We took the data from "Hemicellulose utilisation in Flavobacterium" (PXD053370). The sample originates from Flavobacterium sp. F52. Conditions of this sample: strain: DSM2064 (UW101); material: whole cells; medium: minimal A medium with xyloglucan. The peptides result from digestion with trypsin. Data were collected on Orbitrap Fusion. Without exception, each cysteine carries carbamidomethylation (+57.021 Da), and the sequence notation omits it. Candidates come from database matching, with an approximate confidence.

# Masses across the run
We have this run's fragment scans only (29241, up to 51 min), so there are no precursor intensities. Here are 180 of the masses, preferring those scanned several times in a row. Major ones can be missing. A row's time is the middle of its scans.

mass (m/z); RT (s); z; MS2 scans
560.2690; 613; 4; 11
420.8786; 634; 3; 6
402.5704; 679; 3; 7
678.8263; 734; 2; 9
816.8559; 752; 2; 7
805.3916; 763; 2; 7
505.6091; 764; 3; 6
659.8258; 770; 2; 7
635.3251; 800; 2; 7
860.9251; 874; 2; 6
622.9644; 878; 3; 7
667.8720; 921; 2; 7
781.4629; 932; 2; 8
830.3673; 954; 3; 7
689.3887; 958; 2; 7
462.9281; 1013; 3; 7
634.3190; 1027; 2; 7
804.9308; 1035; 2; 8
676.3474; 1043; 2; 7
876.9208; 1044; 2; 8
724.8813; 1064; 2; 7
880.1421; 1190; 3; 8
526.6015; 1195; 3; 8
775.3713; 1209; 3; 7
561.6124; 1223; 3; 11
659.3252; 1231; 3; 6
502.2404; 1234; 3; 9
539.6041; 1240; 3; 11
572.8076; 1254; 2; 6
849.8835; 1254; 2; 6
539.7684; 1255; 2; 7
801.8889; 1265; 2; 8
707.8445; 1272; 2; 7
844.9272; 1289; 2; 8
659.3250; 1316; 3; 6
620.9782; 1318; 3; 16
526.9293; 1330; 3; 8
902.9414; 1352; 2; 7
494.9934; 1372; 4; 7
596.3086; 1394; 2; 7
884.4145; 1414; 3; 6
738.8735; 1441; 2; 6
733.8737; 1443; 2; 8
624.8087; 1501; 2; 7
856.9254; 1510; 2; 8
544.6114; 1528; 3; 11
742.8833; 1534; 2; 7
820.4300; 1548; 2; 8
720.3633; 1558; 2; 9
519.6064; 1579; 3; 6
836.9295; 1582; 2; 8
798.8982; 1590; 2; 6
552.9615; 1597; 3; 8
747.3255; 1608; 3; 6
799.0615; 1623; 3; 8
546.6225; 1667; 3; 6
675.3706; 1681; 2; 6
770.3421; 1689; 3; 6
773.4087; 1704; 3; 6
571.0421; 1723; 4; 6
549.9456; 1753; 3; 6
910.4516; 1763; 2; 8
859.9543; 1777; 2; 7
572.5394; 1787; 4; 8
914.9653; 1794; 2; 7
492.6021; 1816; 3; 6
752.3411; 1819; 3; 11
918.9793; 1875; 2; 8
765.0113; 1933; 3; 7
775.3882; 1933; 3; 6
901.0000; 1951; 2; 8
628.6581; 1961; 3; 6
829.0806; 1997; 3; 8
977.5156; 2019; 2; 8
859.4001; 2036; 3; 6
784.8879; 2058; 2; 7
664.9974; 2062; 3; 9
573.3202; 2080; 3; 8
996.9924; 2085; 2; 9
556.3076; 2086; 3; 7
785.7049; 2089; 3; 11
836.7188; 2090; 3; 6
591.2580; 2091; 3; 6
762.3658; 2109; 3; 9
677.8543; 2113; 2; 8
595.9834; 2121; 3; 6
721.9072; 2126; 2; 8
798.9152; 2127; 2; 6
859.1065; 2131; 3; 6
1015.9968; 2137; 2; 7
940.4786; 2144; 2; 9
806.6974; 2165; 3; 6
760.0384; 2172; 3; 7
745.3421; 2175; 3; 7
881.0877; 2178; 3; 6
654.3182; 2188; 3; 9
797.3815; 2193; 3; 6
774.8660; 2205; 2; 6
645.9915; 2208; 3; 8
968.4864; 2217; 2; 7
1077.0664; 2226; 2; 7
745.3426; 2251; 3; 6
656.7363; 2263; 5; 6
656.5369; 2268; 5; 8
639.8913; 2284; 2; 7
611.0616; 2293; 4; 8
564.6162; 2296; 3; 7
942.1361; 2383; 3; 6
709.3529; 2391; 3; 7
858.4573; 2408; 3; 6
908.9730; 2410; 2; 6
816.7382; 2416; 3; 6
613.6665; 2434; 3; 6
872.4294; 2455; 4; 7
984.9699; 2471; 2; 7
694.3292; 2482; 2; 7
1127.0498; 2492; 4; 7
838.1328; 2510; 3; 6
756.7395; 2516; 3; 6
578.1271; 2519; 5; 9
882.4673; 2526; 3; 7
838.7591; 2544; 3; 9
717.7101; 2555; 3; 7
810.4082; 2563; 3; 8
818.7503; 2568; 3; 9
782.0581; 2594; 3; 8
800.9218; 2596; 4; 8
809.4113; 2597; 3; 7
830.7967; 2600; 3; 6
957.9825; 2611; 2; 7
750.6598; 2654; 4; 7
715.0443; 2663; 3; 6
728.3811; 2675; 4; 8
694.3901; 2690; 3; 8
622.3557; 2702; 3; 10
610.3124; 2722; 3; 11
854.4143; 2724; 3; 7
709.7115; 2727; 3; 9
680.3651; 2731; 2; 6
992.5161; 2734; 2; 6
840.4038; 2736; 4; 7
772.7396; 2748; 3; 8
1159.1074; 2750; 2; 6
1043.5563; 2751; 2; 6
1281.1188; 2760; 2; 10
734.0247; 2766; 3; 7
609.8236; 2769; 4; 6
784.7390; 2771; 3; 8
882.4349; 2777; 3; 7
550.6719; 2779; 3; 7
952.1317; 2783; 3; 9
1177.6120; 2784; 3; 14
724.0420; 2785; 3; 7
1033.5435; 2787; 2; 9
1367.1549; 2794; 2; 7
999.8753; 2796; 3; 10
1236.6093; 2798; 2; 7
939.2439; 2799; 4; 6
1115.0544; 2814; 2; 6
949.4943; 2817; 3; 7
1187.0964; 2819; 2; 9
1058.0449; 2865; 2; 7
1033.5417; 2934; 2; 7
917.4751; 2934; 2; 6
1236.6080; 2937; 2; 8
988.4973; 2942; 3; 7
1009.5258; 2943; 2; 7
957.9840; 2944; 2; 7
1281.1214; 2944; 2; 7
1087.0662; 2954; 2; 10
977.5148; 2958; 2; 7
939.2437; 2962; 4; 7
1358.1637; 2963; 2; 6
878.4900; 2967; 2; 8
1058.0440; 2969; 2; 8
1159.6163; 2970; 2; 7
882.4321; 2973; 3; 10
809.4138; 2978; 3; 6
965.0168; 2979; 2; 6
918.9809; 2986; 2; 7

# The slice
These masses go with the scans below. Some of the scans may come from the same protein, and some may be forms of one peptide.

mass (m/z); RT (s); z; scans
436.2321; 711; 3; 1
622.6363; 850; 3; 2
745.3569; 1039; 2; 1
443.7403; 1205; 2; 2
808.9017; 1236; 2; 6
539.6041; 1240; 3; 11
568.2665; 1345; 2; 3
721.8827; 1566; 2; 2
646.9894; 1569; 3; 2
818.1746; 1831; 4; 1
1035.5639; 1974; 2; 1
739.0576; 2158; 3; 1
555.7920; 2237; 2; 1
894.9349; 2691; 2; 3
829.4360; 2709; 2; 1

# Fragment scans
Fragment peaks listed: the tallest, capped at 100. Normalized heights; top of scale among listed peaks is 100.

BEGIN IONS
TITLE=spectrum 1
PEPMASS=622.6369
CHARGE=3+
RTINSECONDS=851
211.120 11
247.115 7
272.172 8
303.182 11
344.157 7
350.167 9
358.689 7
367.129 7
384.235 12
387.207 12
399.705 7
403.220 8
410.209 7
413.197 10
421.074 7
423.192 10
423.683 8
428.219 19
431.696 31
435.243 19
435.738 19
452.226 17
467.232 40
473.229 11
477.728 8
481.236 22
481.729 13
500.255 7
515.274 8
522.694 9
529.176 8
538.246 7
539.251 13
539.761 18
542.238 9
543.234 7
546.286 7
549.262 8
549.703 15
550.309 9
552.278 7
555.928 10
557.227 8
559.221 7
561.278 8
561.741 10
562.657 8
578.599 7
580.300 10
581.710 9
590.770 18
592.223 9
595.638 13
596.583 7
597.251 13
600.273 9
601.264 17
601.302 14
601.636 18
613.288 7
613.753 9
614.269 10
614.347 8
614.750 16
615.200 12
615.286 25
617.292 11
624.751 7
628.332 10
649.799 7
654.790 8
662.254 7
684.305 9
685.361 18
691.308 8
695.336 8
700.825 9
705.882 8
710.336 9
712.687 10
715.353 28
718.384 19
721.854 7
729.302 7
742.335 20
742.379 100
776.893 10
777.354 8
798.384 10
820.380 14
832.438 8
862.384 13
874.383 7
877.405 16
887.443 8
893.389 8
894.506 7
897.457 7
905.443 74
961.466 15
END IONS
Fragment ions:
428.22 y4
628.33 y6
685.36 y7
742.38 y8
905.44 y9
649.80 y12^2
384.24 b3
715.35 b6
862.38 b7
431.70 b7^2
961.47 b8
481.24 b8^2
410.21 y4-H2O
887.44 y9-H2O
684.31 y13-H2O^2
550.31 b5-H2O
423.19 b7-NH3^2
897.46 b8-CH4SO
654.79 b12-NH3^2
601.30 precursor-CH4SO^3
601.64 precursor-CH4SO^3 M+1
Candidates, best first: {"LNRPSM[Oxidation]M[Oxidation]VYGGSIHSGK": 0.99}

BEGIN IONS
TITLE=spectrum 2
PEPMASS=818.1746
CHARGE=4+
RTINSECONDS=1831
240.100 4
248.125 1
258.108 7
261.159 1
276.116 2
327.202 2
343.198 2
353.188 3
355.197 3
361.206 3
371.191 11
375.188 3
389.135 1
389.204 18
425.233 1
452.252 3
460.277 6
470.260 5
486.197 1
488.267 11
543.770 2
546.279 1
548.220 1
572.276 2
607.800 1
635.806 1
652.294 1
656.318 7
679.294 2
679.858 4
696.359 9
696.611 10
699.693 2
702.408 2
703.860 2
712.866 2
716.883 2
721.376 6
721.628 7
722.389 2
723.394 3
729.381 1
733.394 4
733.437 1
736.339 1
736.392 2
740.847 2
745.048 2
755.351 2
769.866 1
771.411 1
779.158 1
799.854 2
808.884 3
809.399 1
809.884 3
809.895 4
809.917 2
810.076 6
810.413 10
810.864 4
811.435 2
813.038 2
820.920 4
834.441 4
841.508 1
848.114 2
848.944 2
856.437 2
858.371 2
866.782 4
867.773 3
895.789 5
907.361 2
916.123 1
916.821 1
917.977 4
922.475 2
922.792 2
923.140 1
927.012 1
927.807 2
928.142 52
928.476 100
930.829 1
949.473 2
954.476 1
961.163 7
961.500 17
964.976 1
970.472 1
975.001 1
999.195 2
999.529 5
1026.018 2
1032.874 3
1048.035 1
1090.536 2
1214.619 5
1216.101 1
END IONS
Fragment ions:
733.39 y7
834.44 y8
949.47 y9
543.77 y10^2
572.28 y11^2
607.80 y12^2
656.32 y13^2
712.87 y14^2
1048.04 y20^2
1214.62 y23^2
810.08 y23^3
866.78 y25^3
895.79 y26^3
928.14 y27^3
961.16 y28^3
276.12 b3
389.20 b4
488.27 b5
729.38 b8
703.86 y14-H2O^2
258.11 b3-H2O
371.19 b4-H2O
470.26 b5-H2O
771.41 b15-H2O^2
248.13 a3
361.21 a4
460.28 a5
343.20 internal-QTL
355.20 internal-PSGI
452.25 internal-PSGIP
810.41 y23^3 M+1
928.48 y27^3 M+1
961.50 y28^3 M+1
Candidates, best first: {"SSTIVPSGIPVHRPMGQTLPAGHDTPVFGASR": 0.99}
Source protein: fumarylacetoacetase (NU08_1983, A0A444VZT2, Flavobacterium anhuiense)

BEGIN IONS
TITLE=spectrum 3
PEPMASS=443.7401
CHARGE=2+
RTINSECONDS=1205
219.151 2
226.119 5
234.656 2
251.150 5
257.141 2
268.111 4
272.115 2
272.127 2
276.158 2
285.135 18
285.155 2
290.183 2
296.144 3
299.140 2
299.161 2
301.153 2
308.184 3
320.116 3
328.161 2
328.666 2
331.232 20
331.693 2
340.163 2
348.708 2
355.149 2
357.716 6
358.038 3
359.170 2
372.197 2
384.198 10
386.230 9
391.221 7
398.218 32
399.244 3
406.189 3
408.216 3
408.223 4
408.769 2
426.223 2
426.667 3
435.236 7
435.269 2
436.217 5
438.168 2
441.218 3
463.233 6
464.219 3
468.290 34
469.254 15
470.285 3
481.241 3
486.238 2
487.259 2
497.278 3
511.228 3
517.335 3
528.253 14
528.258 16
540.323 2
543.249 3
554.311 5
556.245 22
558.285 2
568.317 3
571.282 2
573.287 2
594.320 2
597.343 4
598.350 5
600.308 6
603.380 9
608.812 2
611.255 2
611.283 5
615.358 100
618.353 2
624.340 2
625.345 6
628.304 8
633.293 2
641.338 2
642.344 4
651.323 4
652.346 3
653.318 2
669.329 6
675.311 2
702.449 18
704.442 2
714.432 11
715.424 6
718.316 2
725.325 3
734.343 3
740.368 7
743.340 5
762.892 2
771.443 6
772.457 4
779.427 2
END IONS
Fragment ions:
331.23 y3
468.29 y4
615.36 y5
308.18 y5^2
714.43 y6
357.72 y6^2
771.44 y7
386.23 y7^2
272.13 b3
556.25 b5
669.33 b6
740.37 b7
651.32 b6-H2O
528.25 a5
641.34 a6
435.24 precursor-NH3^2
384.20 internal-VFH
398.22 internal-FHI
441.22 internal-GVFH
469.25 internal-FHIA
Candidates, best first: {"DGVFHIAK": 0.99}
Source protein: Triosephosphate isomerase (tpiA, A0ABY0LFS2, Flavobacterium anhuiense)

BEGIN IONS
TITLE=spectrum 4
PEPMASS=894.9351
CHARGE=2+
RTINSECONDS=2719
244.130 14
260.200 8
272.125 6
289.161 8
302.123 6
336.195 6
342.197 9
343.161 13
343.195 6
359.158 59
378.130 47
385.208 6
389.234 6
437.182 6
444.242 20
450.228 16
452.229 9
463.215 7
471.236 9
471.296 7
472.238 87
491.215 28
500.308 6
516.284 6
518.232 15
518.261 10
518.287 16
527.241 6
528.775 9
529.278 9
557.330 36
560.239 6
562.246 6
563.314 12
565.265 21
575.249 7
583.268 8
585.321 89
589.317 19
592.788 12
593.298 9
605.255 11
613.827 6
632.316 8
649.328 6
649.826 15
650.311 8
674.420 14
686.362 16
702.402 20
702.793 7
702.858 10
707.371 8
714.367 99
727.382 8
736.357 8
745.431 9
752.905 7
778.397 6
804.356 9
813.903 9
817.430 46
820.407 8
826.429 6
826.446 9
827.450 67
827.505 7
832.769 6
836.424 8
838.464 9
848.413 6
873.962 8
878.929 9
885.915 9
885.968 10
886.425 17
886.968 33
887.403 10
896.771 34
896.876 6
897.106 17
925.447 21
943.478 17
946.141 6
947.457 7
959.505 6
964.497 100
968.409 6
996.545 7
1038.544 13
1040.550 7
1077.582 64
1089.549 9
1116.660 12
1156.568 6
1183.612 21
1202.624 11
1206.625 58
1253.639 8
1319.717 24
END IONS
Fragment ions:
289.16 y2
565.27 y4
778.40 y6
925.45 y7
1038.54 y8
1253.64 y10
437.18 b3
518.23 b4-H2O
886.43 precursor-NH3^2
Candidates, best first: {"YWSVNTLFNVFENR": 0.80, "DFDINPFNYVLSTSR as its M+1 isotope": 0.05}
More than one sequence is compatible with the scan.

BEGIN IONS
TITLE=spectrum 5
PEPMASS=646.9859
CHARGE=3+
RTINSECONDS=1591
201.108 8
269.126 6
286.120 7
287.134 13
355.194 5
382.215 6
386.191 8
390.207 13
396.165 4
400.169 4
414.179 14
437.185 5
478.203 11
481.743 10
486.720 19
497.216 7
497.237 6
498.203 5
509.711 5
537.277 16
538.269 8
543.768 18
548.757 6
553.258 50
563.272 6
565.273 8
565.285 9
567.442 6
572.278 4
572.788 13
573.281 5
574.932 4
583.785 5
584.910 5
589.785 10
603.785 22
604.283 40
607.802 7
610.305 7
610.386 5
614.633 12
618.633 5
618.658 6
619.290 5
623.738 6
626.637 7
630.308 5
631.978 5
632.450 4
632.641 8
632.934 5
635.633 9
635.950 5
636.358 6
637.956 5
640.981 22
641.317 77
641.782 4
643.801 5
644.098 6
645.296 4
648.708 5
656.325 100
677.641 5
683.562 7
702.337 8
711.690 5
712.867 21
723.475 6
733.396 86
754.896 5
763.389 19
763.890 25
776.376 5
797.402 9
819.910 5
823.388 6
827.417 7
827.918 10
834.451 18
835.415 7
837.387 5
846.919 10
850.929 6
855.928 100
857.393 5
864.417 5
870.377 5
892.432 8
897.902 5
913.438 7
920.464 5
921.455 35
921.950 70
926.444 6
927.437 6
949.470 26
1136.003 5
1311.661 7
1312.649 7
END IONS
Relative to scan 2, this peptide measures about 1330.73 Da lighter. Recurring here: scan 2's y7, y8, y9, y10^2, y11^2, y12^2, y13^2 and y14^2.
Fragment ions:
390.21 y4
537.28 y5
733.40 y7
834.45 y8
949.47 y9
543.77 y10^2
572.28 y11^2
607.80 y12^2
1311.66 y13
656.33 y13^2
712.87 y14^2
763.39 y15^2
827.42 y16^2
855.93 y17^2
921.46 y18^2
614.63 y18^3
286.12 b3
414.18 b4
553.26 b11^2
603.79 b12^2
563.27 y11-H2O^2
846.92 y17-H2O^2
396.17 b4-H2O
497.22 b5-H2O
498.20 b5-NH3
610.31 b6-H2O
835.42 b9-H2O
643.80 b13-NH3^2
201.11 a2
640.98 precursor-H2O^3
641.32 precursor-NH3^3
269.13 internal-GQT-H2O
287.13 internal-GQT
478.20 internal-PAGHD
763.89 y15^2 M+1
827.92 y16^2 M+1
921.95 y18^2 M+1
Candidates, best first: {"PMGQTLPAGHDTPVFGASR": 0.99}
Source protein: fumarylacetoacetase (NU08_1983, A0A444VZT2, Flavobacterium anhuiense)

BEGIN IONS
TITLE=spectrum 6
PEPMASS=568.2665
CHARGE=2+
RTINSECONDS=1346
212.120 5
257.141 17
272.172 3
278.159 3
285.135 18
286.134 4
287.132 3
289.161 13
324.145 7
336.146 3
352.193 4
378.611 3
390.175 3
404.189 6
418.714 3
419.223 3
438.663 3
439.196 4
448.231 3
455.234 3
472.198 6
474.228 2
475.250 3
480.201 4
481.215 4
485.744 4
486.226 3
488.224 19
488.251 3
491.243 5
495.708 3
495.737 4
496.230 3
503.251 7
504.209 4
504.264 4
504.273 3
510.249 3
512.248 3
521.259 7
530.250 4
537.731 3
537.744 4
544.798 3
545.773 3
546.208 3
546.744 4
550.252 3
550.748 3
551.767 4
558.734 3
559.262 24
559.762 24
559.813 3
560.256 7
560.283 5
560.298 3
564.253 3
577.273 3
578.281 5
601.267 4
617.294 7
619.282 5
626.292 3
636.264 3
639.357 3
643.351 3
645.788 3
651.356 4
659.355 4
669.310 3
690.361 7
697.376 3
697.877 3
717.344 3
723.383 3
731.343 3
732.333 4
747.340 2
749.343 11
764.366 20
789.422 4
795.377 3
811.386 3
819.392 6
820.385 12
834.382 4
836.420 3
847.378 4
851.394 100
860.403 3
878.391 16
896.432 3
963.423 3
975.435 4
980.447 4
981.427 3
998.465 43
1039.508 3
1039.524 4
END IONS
Fragment ions:
289.16 y3
404.19 y4
503.25 y5
617.29 y6
764.37 y7
851.39 y8
998.47 y9
285.14 b2
732.33 b6
847.38 b7
481.22 b9^2
486.23 y5-NH3
747.34 y7-NH3
834.38 y8-NH3
980.45 y9-H2O
981.43 y9-NH3
472.20 b9-H2O^2
257.14 a2
559.26 precursor-H2O^2
559.76 precursor-NH3^2
Candidates, best first: {"HFSFNVDGGR": 0.99}
Source protein: UvrABC system protein A (SAMN02927916_1489, A0ABY0LIG4, Flavobacterium anhuiense)

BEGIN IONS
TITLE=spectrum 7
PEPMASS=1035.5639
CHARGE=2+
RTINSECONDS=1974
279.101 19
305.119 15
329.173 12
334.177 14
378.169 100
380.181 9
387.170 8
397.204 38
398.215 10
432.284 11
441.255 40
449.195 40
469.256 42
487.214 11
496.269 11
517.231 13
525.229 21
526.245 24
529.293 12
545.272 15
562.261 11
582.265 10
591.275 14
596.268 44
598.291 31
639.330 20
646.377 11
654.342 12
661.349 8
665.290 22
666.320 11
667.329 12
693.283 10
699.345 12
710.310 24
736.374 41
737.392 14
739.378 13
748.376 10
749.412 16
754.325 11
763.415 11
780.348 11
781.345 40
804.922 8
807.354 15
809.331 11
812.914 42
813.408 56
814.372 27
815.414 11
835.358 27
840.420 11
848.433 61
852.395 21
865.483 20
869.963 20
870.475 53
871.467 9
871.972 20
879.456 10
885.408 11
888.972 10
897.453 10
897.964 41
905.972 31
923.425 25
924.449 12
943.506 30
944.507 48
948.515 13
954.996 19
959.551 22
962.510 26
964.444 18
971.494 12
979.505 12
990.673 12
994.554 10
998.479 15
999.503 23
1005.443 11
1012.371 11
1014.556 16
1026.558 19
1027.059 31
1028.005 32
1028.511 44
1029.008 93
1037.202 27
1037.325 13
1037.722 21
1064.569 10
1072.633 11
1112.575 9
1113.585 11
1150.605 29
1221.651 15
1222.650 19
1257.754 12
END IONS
Fragment ions:
432.28 y4
646.38 y6
959.55 y9
1072.63 y10
869.96 y16^2
943.51 y17^2
469.26 b4
598.29 b5
699.35 b6
814.37 b7
885.41 b8
905.97 b17^2
962.51 b18^2
529.29 y5-H2O
897.45 b17-NH3^2
1026.56 precursor-H2O^2
1027.06 precursor-NH3^2
Candidates, best first: {"AIFHETDALIANKVDTALK": 0.99}
Source protein: Triosephosphate isomerase (tpiA, A0ABY0LFS2, Flavobacterium anhuiense)

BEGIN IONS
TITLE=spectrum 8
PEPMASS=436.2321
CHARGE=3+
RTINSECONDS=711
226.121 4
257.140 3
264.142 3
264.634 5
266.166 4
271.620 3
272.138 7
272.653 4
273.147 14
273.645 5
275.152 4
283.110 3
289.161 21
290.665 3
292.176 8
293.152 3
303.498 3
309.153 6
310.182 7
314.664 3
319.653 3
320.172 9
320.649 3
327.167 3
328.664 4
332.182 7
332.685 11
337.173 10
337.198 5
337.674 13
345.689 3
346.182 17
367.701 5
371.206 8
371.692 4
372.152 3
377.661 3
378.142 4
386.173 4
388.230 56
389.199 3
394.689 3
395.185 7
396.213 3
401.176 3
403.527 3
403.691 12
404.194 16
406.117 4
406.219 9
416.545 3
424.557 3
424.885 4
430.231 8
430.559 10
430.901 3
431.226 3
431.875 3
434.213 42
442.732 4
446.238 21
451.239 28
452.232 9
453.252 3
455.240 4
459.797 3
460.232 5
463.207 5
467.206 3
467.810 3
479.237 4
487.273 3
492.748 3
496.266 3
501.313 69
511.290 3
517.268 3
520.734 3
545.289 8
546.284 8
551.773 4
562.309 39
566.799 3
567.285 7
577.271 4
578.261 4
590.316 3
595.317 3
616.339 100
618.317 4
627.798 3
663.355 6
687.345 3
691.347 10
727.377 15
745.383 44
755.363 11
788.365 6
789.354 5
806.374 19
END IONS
Fragment ions:
289.16 y2
388.23 y3
501.31 y4
616.34 y5
745.38 y6
320.17 b2
434.21 b3
562.31 b4
691.35 b5
346.18 b5^2
806.37 b6
403.69 b6^2
460.23 b7^2
272.14 y2-NH3
371.21 y3-NH3
727.38 y6-H2O
567.29 y9-NH3^2
272.65 b4-H2O^2
273.15 b4-NH3^2
337.17 b5-H2O^2
788.37 b6-H2O
789.35 b6-NH3
394.69 b6-H2O^2
292.18 a2
406.22 a3
663.36 a5
430.23 precursor-H2O^3
430.56 precursor-NH3^3
Candidates, best first: {"RYNKEDLVNR": 0.99}

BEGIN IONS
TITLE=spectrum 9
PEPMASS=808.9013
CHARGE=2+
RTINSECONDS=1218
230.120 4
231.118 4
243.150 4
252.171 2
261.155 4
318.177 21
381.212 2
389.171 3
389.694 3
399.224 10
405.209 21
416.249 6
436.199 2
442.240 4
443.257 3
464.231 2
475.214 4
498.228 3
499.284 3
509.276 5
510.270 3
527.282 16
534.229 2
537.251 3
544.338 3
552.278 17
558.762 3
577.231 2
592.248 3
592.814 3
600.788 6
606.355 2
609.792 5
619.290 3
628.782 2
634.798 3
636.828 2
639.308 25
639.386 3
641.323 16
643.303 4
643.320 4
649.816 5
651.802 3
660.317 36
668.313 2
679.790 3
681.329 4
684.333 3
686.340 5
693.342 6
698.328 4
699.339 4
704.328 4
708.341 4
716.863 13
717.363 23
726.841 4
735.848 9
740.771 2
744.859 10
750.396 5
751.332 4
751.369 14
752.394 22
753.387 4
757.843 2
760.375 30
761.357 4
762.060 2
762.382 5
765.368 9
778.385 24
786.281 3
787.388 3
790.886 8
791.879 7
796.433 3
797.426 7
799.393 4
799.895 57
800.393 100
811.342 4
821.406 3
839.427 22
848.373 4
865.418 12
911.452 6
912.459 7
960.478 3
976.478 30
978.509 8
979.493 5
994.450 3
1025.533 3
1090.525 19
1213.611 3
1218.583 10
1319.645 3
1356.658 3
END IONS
Fragment ions:
261.16 y3
318.18 y4
405.21 y5
552.28 y6
639.31 y7
752.39 y8
839.43 y9
976.48 y10
1090.53 y11
1218.58 y12
609.79 y12^2
1319.65 y13
660.32 y13^2
716.86 y14^2
760.38 y15^2
399.22 b4
527.28 b5
641.32 b6
778.39 b7
865.42 b8
978.51 b9
1356.66 b13
735.85 b15^2
821.41 y9-H2O
537.25 y11-NH3^2
600.79 y12-H2O^2
651.80 y13-NH3^2
708.34 y14-NH3^2
751.37 y15-H2O^2
381.21 b4-H2O
509.28 b5-H2O
761.36 b7-NH3
960.48 b9-H2O
698.33 b14-H2O^2
726.84 b15-H2O^2
499.28 a5
799.90 precursor-H2O^2
800.39 precursor-NH3^2
Candidates, best first: {"PSITQNHSLSFSGGGK": 0.90}
Source protein: TonB-dependent receptor, plug (NU08_2201, A0A444VYC0, Flavobacterium anhuiense)

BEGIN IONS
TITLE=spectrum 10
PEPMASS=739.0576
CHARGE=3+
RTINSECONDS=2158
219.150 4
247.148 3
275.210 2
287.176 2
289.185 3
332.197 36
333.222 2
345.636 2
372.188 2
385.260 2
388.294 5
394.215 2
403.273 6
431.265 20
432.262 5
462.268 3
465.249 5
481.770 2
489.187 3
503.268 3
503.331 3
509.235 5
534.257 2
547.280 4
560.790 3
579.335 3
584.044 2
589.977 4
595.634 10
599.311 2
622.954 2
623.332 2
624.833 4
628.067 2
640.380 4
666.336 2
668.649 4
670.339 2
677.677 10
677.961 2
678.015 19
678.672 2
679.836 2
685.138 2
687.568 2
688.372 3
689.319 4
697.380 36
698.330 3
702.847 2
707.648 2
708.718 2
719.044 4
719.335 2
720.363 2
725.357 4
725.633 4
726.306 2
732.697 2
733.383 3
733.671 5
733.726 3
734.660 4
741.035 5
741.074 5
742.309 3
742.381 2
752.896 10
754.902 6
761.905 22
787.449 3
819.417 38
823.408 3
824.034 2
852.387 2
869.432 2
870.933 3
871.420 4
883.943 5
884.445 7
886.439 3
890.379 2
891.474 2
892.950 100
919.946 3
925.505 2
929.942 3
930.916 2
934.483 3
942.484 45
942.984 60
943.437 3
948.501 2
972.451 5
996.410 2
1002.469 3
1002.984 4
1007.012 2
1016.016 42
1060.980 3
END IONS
Fragment ions:
275.21 y2
388.29 y3
640.38 y5
787.45 y6
697.38 y12^2
761.91 y13^2
819.42 y14^2
892.95 y15^2
942.48 y16^2
1016.02 y17^2
332.20 b3
431.27 b4
688.37 y12-H2O^2
752.90 y13-H2O^2
883.94 y15-H2O^2
884.45 y15-NH3^2
1007.01 y17-H2O^2
403.27 a4
733.38 precursor-NH3^3
394.22 internal-FVF
942.98 y16^2 M+1
Candidates, best first: {"ALFVFDEPTTGLHFHDIKK": 0.99}
Source protein: UvrABC system protein A (SAMN02927916_1489, A0ABY0LIG4, Flavobacterium anhuiense)

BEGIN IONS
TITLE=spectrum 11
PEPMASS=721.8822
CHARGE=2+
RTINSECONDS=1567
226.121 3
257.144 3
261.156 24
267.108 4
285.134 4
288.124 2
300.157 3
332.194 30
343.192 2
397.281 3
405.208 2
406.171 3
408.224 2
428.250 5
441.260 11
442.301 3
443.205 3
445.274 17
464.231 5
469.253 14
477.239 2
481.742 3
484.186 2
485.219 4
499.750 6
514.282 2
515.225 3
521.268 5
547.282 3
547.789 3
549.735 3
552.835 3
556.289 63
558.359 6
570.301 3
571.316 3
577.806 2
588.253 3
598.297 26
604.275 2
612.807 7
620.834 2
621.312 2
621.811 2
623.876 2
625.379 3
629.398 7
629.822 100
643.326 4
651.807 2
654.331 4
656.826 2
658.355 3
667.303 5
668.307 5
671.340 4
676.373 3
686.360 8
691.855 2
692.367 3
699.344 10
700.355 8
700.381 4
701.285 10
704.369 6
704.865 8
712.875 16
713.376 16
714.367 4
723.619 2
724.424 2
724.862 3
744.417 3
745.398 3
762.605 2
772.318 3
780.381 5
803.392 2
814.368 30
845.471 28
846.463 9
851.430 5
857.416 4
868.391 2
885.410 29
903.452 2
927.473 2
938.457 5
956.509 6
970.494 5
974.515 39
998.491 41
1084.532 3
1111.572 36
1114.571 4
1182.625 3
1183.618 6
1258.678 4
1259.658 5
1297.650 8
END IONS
Relative to scan 7, the neutral mass is about 627.36 Da lighter. Shared peaks include scan 7's b4, b5, b6, b7 and b8. Moved by the same mass, divided by the ion's charge: that scan's y10 to 445.27 (y4 here), y17^2 to 629.82 (y11^2 here).
Fragment ions:
261.16 y2
445.27 y4
558.36 y5
629.40 y6
744.42 y7
845.47 y8
974.52 y9
629.82 y11^2
686.36 y12^2
332.19 b3
469.25 b4
598.30 b5
699.34 b6
814.37 b7
885.41 b8
443.21 b8^2
998.49 b9
499.75 b9^2
1111.57 b10
556.29 b10^2
1182.63 b11
428.25 y4-NH3
956.51 y9-H2O
621.31 y11-NH3^2
547.28 b10-H2O^2
441.26 a4
570.30 a5
857.42 a8
970.49 a9
712.88 precursor-H2O^2
713.38 precursor-NH3^2
267.11 internal-HE
285.13 internal-FH
515.23 internal-FHET
547.79 b10-H2O^2 M+1
621.81 y11-NH3^2 M+1
Candidates, best first: {"AIFHETDALIANK": 0.99}
Source protein: Triosephosphate isomerase (tpiA, A0ABY0LFS2, Flavobacterium anhuiense)

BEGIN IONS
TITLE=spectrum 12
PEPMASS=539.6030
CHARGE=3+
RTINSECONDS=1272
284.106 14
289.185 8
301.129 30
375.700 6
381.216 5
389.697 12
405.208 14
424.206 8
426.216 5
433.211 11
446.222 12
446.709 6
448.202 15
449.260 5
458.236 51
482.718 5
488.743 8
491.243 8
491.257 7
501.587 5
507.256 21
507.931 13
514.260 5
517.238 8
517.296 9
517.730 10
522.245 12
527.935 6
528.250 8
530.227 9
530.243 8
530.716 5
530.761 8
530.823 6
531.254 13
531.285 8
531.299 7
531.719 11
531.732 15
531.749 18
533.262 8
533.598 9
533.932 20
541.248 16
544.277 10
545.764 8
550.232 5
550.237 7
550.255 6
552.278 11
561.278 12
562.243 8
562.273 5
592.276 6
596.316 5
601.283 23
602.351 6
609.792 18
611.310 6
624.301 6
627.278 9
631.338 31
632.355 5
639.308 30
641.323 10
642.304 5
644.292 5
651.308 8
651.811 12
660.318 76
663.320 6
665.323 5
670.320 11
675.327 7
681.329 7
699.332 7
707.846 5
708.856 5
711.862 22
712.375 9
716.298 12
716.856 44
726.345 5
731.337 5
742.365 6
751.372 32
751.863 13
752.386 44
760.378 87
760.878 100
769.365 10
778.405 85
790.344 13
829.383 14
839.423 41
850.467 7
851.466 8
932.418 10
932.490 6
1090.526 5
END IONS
The same neutral mass as scan 9, in a different charge state. Recurring here: that scan's y7, y8, y9, y11, y12^2, y13^2, y14^2 and y15^2.
Fragment ions:
405.21 y5
552.28 y6
639.31 y7
752.39 y8
839.42 y9
488.74 y10^2
1090.53 y11
545.76 y11^2
609.79 y12^2
660.32 y13^2
716.86 y14^2
760.38 y15^2
507.26 y15^3
641.32 b6
389.70 b7^2
433.21 b8^2
533.26 b10^2
601.28 y12-NH3^2
651.31 y13-H2O^2
651.81 y13-NH3^2
707.85 y14-H2O^2
751.37 y15-H2O^2
751.86 y15-NH3^2
381.22 b4-H2O
624.30 b6-NH3
424.21 b8-H2O^2
670.32 b13-NH3^2
533.60 precursor-H2O^3
533.93 precursor-NH3^3
760.88 y15^2 M+1
Candidates, best first: {"PSITQNHSLSFSGGGK": 0.90}
Source protein: TonB-dependent receptor, plug (NU08_2201, A0A444VYC0, Flavobacterium anhuiense)
Looks chimeric with: YHFNIDAAK (2+, m/z 539.77): y3 289.19, b2 301.13, y5 517.30, b4 562.24, y6 631.34, b5 675.33, y7 778.41, b6 790.34, b8 932.42

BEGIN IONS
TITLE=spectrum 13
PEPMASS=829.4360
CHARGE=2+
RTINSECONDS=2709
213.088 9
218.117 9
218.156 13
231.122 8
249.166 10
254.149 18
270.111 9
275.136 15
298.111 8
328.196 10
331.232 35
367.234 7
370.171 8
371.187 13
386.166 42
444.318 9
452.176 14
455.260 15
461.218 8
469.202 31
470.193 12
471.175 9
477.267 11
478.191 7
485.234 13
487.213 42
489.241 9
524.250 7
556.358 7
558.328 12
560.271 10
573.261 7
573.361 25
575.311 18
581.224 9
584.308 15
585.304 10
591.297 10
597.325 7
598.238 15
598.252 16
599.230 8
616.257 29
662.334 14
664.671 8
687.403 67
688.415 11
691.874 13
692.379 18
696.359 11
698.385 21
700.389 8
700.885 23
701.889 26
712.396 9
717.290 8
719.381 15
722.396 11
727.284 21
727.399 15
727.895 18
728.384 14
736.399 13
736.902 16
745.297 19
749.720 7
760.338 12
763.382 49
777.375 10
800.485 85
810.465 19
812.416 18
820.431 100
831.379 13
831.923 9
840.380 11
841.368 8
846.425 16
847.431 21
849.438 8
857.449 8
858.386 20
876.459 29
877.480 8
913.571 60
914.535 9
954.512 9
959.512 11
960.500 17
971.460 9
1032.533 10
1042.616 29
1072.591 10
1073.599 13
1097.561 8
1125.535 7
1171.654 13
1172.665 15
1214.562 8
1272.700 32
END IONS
Fragment ions:
331.23 y3
444.32 y4
573.36 y5
687.40 y6
800.49 y7
913.57 y8
1042.62 y9
1171.65 y10
1272.70 y11
700.89 y12^2
736.40 y13^2
386.17 b4
487.21 b5
616.26 b6
745.30 b7
858.39 b8
971.46 b9
1214.56 b11
691.87 y12-H2O^2
692.38 y12-NH3^2
727.40 y13-H2O^2
727.90 y13-NH3^2
469.20 b5-H2O
470.19 b5-NH3
598.25 b6-H2O
599.23 b6-NH3
727.28 b7-H2O
840.38 b8-H2O
820.43 precursor-H2O^2
736.90 y13^2 M+1
1172.67 y10 M+1
Candidates, best first: {"N[Deamidated]AAQTEELLNELIAK": 0.99}
Source protein: Triosephosphate isomerase (tpiA, A0ABY0LFS2, Flavobacterium anhuiense)

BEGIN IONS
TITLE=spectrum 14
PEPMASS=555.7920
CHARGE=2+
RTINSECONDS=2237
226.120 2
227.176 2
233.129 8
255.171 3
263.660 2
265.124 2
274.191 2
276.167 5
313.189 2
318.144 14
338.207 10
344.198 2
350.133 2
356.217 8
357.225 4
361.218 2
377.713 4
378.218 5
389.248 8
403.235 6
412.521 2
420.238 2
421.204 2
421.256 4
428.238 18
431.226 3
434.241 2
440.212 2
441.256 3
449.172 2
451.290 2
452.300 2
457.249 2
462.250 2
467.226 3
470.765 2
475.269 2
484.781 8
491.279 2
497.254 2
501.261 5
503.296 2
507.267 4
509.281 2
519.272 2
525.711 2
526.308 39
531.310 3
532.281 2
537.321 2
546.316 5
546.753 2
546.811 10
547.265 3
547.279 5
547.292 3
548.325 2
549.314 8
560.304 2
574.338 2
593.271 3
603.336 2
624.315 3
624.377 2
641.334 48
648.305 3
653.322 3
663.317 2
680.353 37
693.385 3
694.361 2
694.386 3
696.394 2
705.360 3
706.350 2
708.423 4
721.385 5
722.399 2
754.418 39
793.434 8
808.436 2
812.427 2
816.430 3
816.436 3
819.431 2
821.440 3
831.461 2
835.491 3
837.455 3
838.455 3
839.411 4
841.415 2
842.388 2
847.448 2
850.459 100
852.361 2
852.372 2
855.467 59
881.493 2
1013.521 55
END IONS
Fragment ions:
274.19 y2
421.26 y3
549.31 y4
680.35 y5
793.43 y6
850.46 y7
1013.52 y8
507.27 y8^2
318.14 b3
431.23 b4
532.28 y4-NH3
233.13 a2
403.24 a4
547.28 precursor-NH3^2
Candidates, best first: {"PYGIMQFVR": 0.90}

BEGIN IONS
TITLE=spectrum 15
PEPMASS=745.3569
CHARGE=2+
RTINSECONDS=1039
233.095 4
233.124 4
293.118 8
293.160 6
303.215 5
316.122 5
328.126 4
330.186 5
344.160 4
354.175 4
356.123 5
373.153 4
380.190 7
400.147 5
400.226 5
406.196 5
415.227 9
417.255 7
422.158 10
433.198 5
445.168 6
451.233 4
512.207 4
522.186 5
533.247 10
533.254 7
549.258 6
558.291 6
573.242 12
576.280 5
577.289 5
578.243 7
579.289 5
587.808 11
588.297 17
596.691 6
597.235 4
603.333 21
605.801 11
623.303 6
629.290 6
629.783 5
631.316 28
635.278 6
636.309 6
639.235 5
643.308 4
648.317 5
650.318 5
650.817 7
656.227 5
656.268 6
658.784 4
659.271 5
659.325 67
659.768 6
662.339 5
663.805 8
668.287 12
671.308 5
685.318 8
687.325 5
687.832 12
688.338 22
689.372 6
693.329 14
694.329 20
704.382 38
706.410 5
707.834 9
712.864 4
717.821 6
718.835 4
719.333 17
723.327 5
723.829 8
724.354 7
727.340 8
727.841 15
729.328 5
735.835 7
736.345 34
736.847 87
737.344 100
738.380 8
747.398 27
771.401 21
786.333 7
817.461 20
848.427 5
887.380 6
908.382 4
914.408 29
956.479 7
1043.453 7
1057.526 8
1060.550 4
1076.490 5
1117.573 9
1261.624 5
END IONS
Fragment ions:
303.22 y2
603.33 y4
704.38 y5
687.83 y10^2
786.33 b6
887.38 b7
736.35 precursor-H2O^2
736.85 precursor-NH3^2
737.34 precursor-NH3^2 M+1
Candidates, best first: {"DYYTDKTNWRK": 0.55, "GNPYTGQDQIGPNK as its M+1 isotope": 0.15}
More than one sequence is compatible with the scan.
Source protein: DUF2797 domain-containing protein (SAMN02927916_0178, A0ABY0M566, Flavobacterium anhuiense), if the peptide is right

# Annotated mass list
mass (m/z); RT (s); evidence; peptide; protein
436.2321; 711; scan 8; RYNKEDLVNR; -
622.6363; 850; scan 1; LNRPSM[Oxidation]M[Oxidation]VYGGSIHSGK; -
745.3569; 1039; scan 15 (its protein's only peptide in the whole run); DYYTDKTNWRK (uncertain); DUF2797 domain-containing protein (A0ABY0M566), if the peptide is right (rests on one peptide)
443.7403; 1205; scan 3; DGVFHIAK; tpiA
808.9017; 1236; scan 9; PSITQNHSLSFSGGGK; TonB-dependent receptor, plug (A0A444VYC0)
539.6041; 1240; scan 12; PSITQNHSLSFSGGGK; TonB-dependent receptor, plug (A0A444VYC0)
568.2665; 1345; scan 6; HFSFNVDGGR; UvrABC system protein A (A0ABY0LIG4)
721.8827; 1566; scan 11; AIFHETDALIANK; tpiA
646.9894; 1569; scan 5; PMGQTLPAGHDTPVFGASR; fumarylacetoacetase (A0A444VZT2)
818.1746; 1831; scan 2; SSTIVPSGIPVHRPMGQTLPAGHDTPVFGASR; fumarylacetoacetase (A0A444VZT2)
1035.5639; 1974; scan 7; AIFHETDALIANKVDTALK; tpiA
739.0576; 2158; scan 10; ALFVFDEPTTGLHFHDIKK; UvrABC system protein A (A0ABY0LIG4)
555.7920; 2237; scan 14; PYGIMQFVR; -
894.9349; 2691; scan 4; YWSVNTLFNVFENR (uncertain); -
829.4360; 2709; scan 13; N[Deamidated]AAQTEELLNELIAK; tpiA

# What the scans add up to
- Scans 2 and 5: 2 peptides of fumarylacetoacetase (NU08_1983, A0A444VZT2, Flavobacterium anhuiense). These scans cover residues 172-203 of its 427 residues.
- Scans 3, 7, 11 and 13: 4 peptides of Triosephosphate isomerase (tpiA, A0ABY0LFS2, Flavobacterium anhuiense). These scans cover residues 15-29, 100-118 and 149-156 of its 250 residues.
- Scans 6 and 10: 2 peptides of UvrABC system protein A (SAMN02927916_1489, A0ABY0LIG4, Flavobacterium anhuiense). These scans cover residues 718-727 and 843-861 of its 931 residues.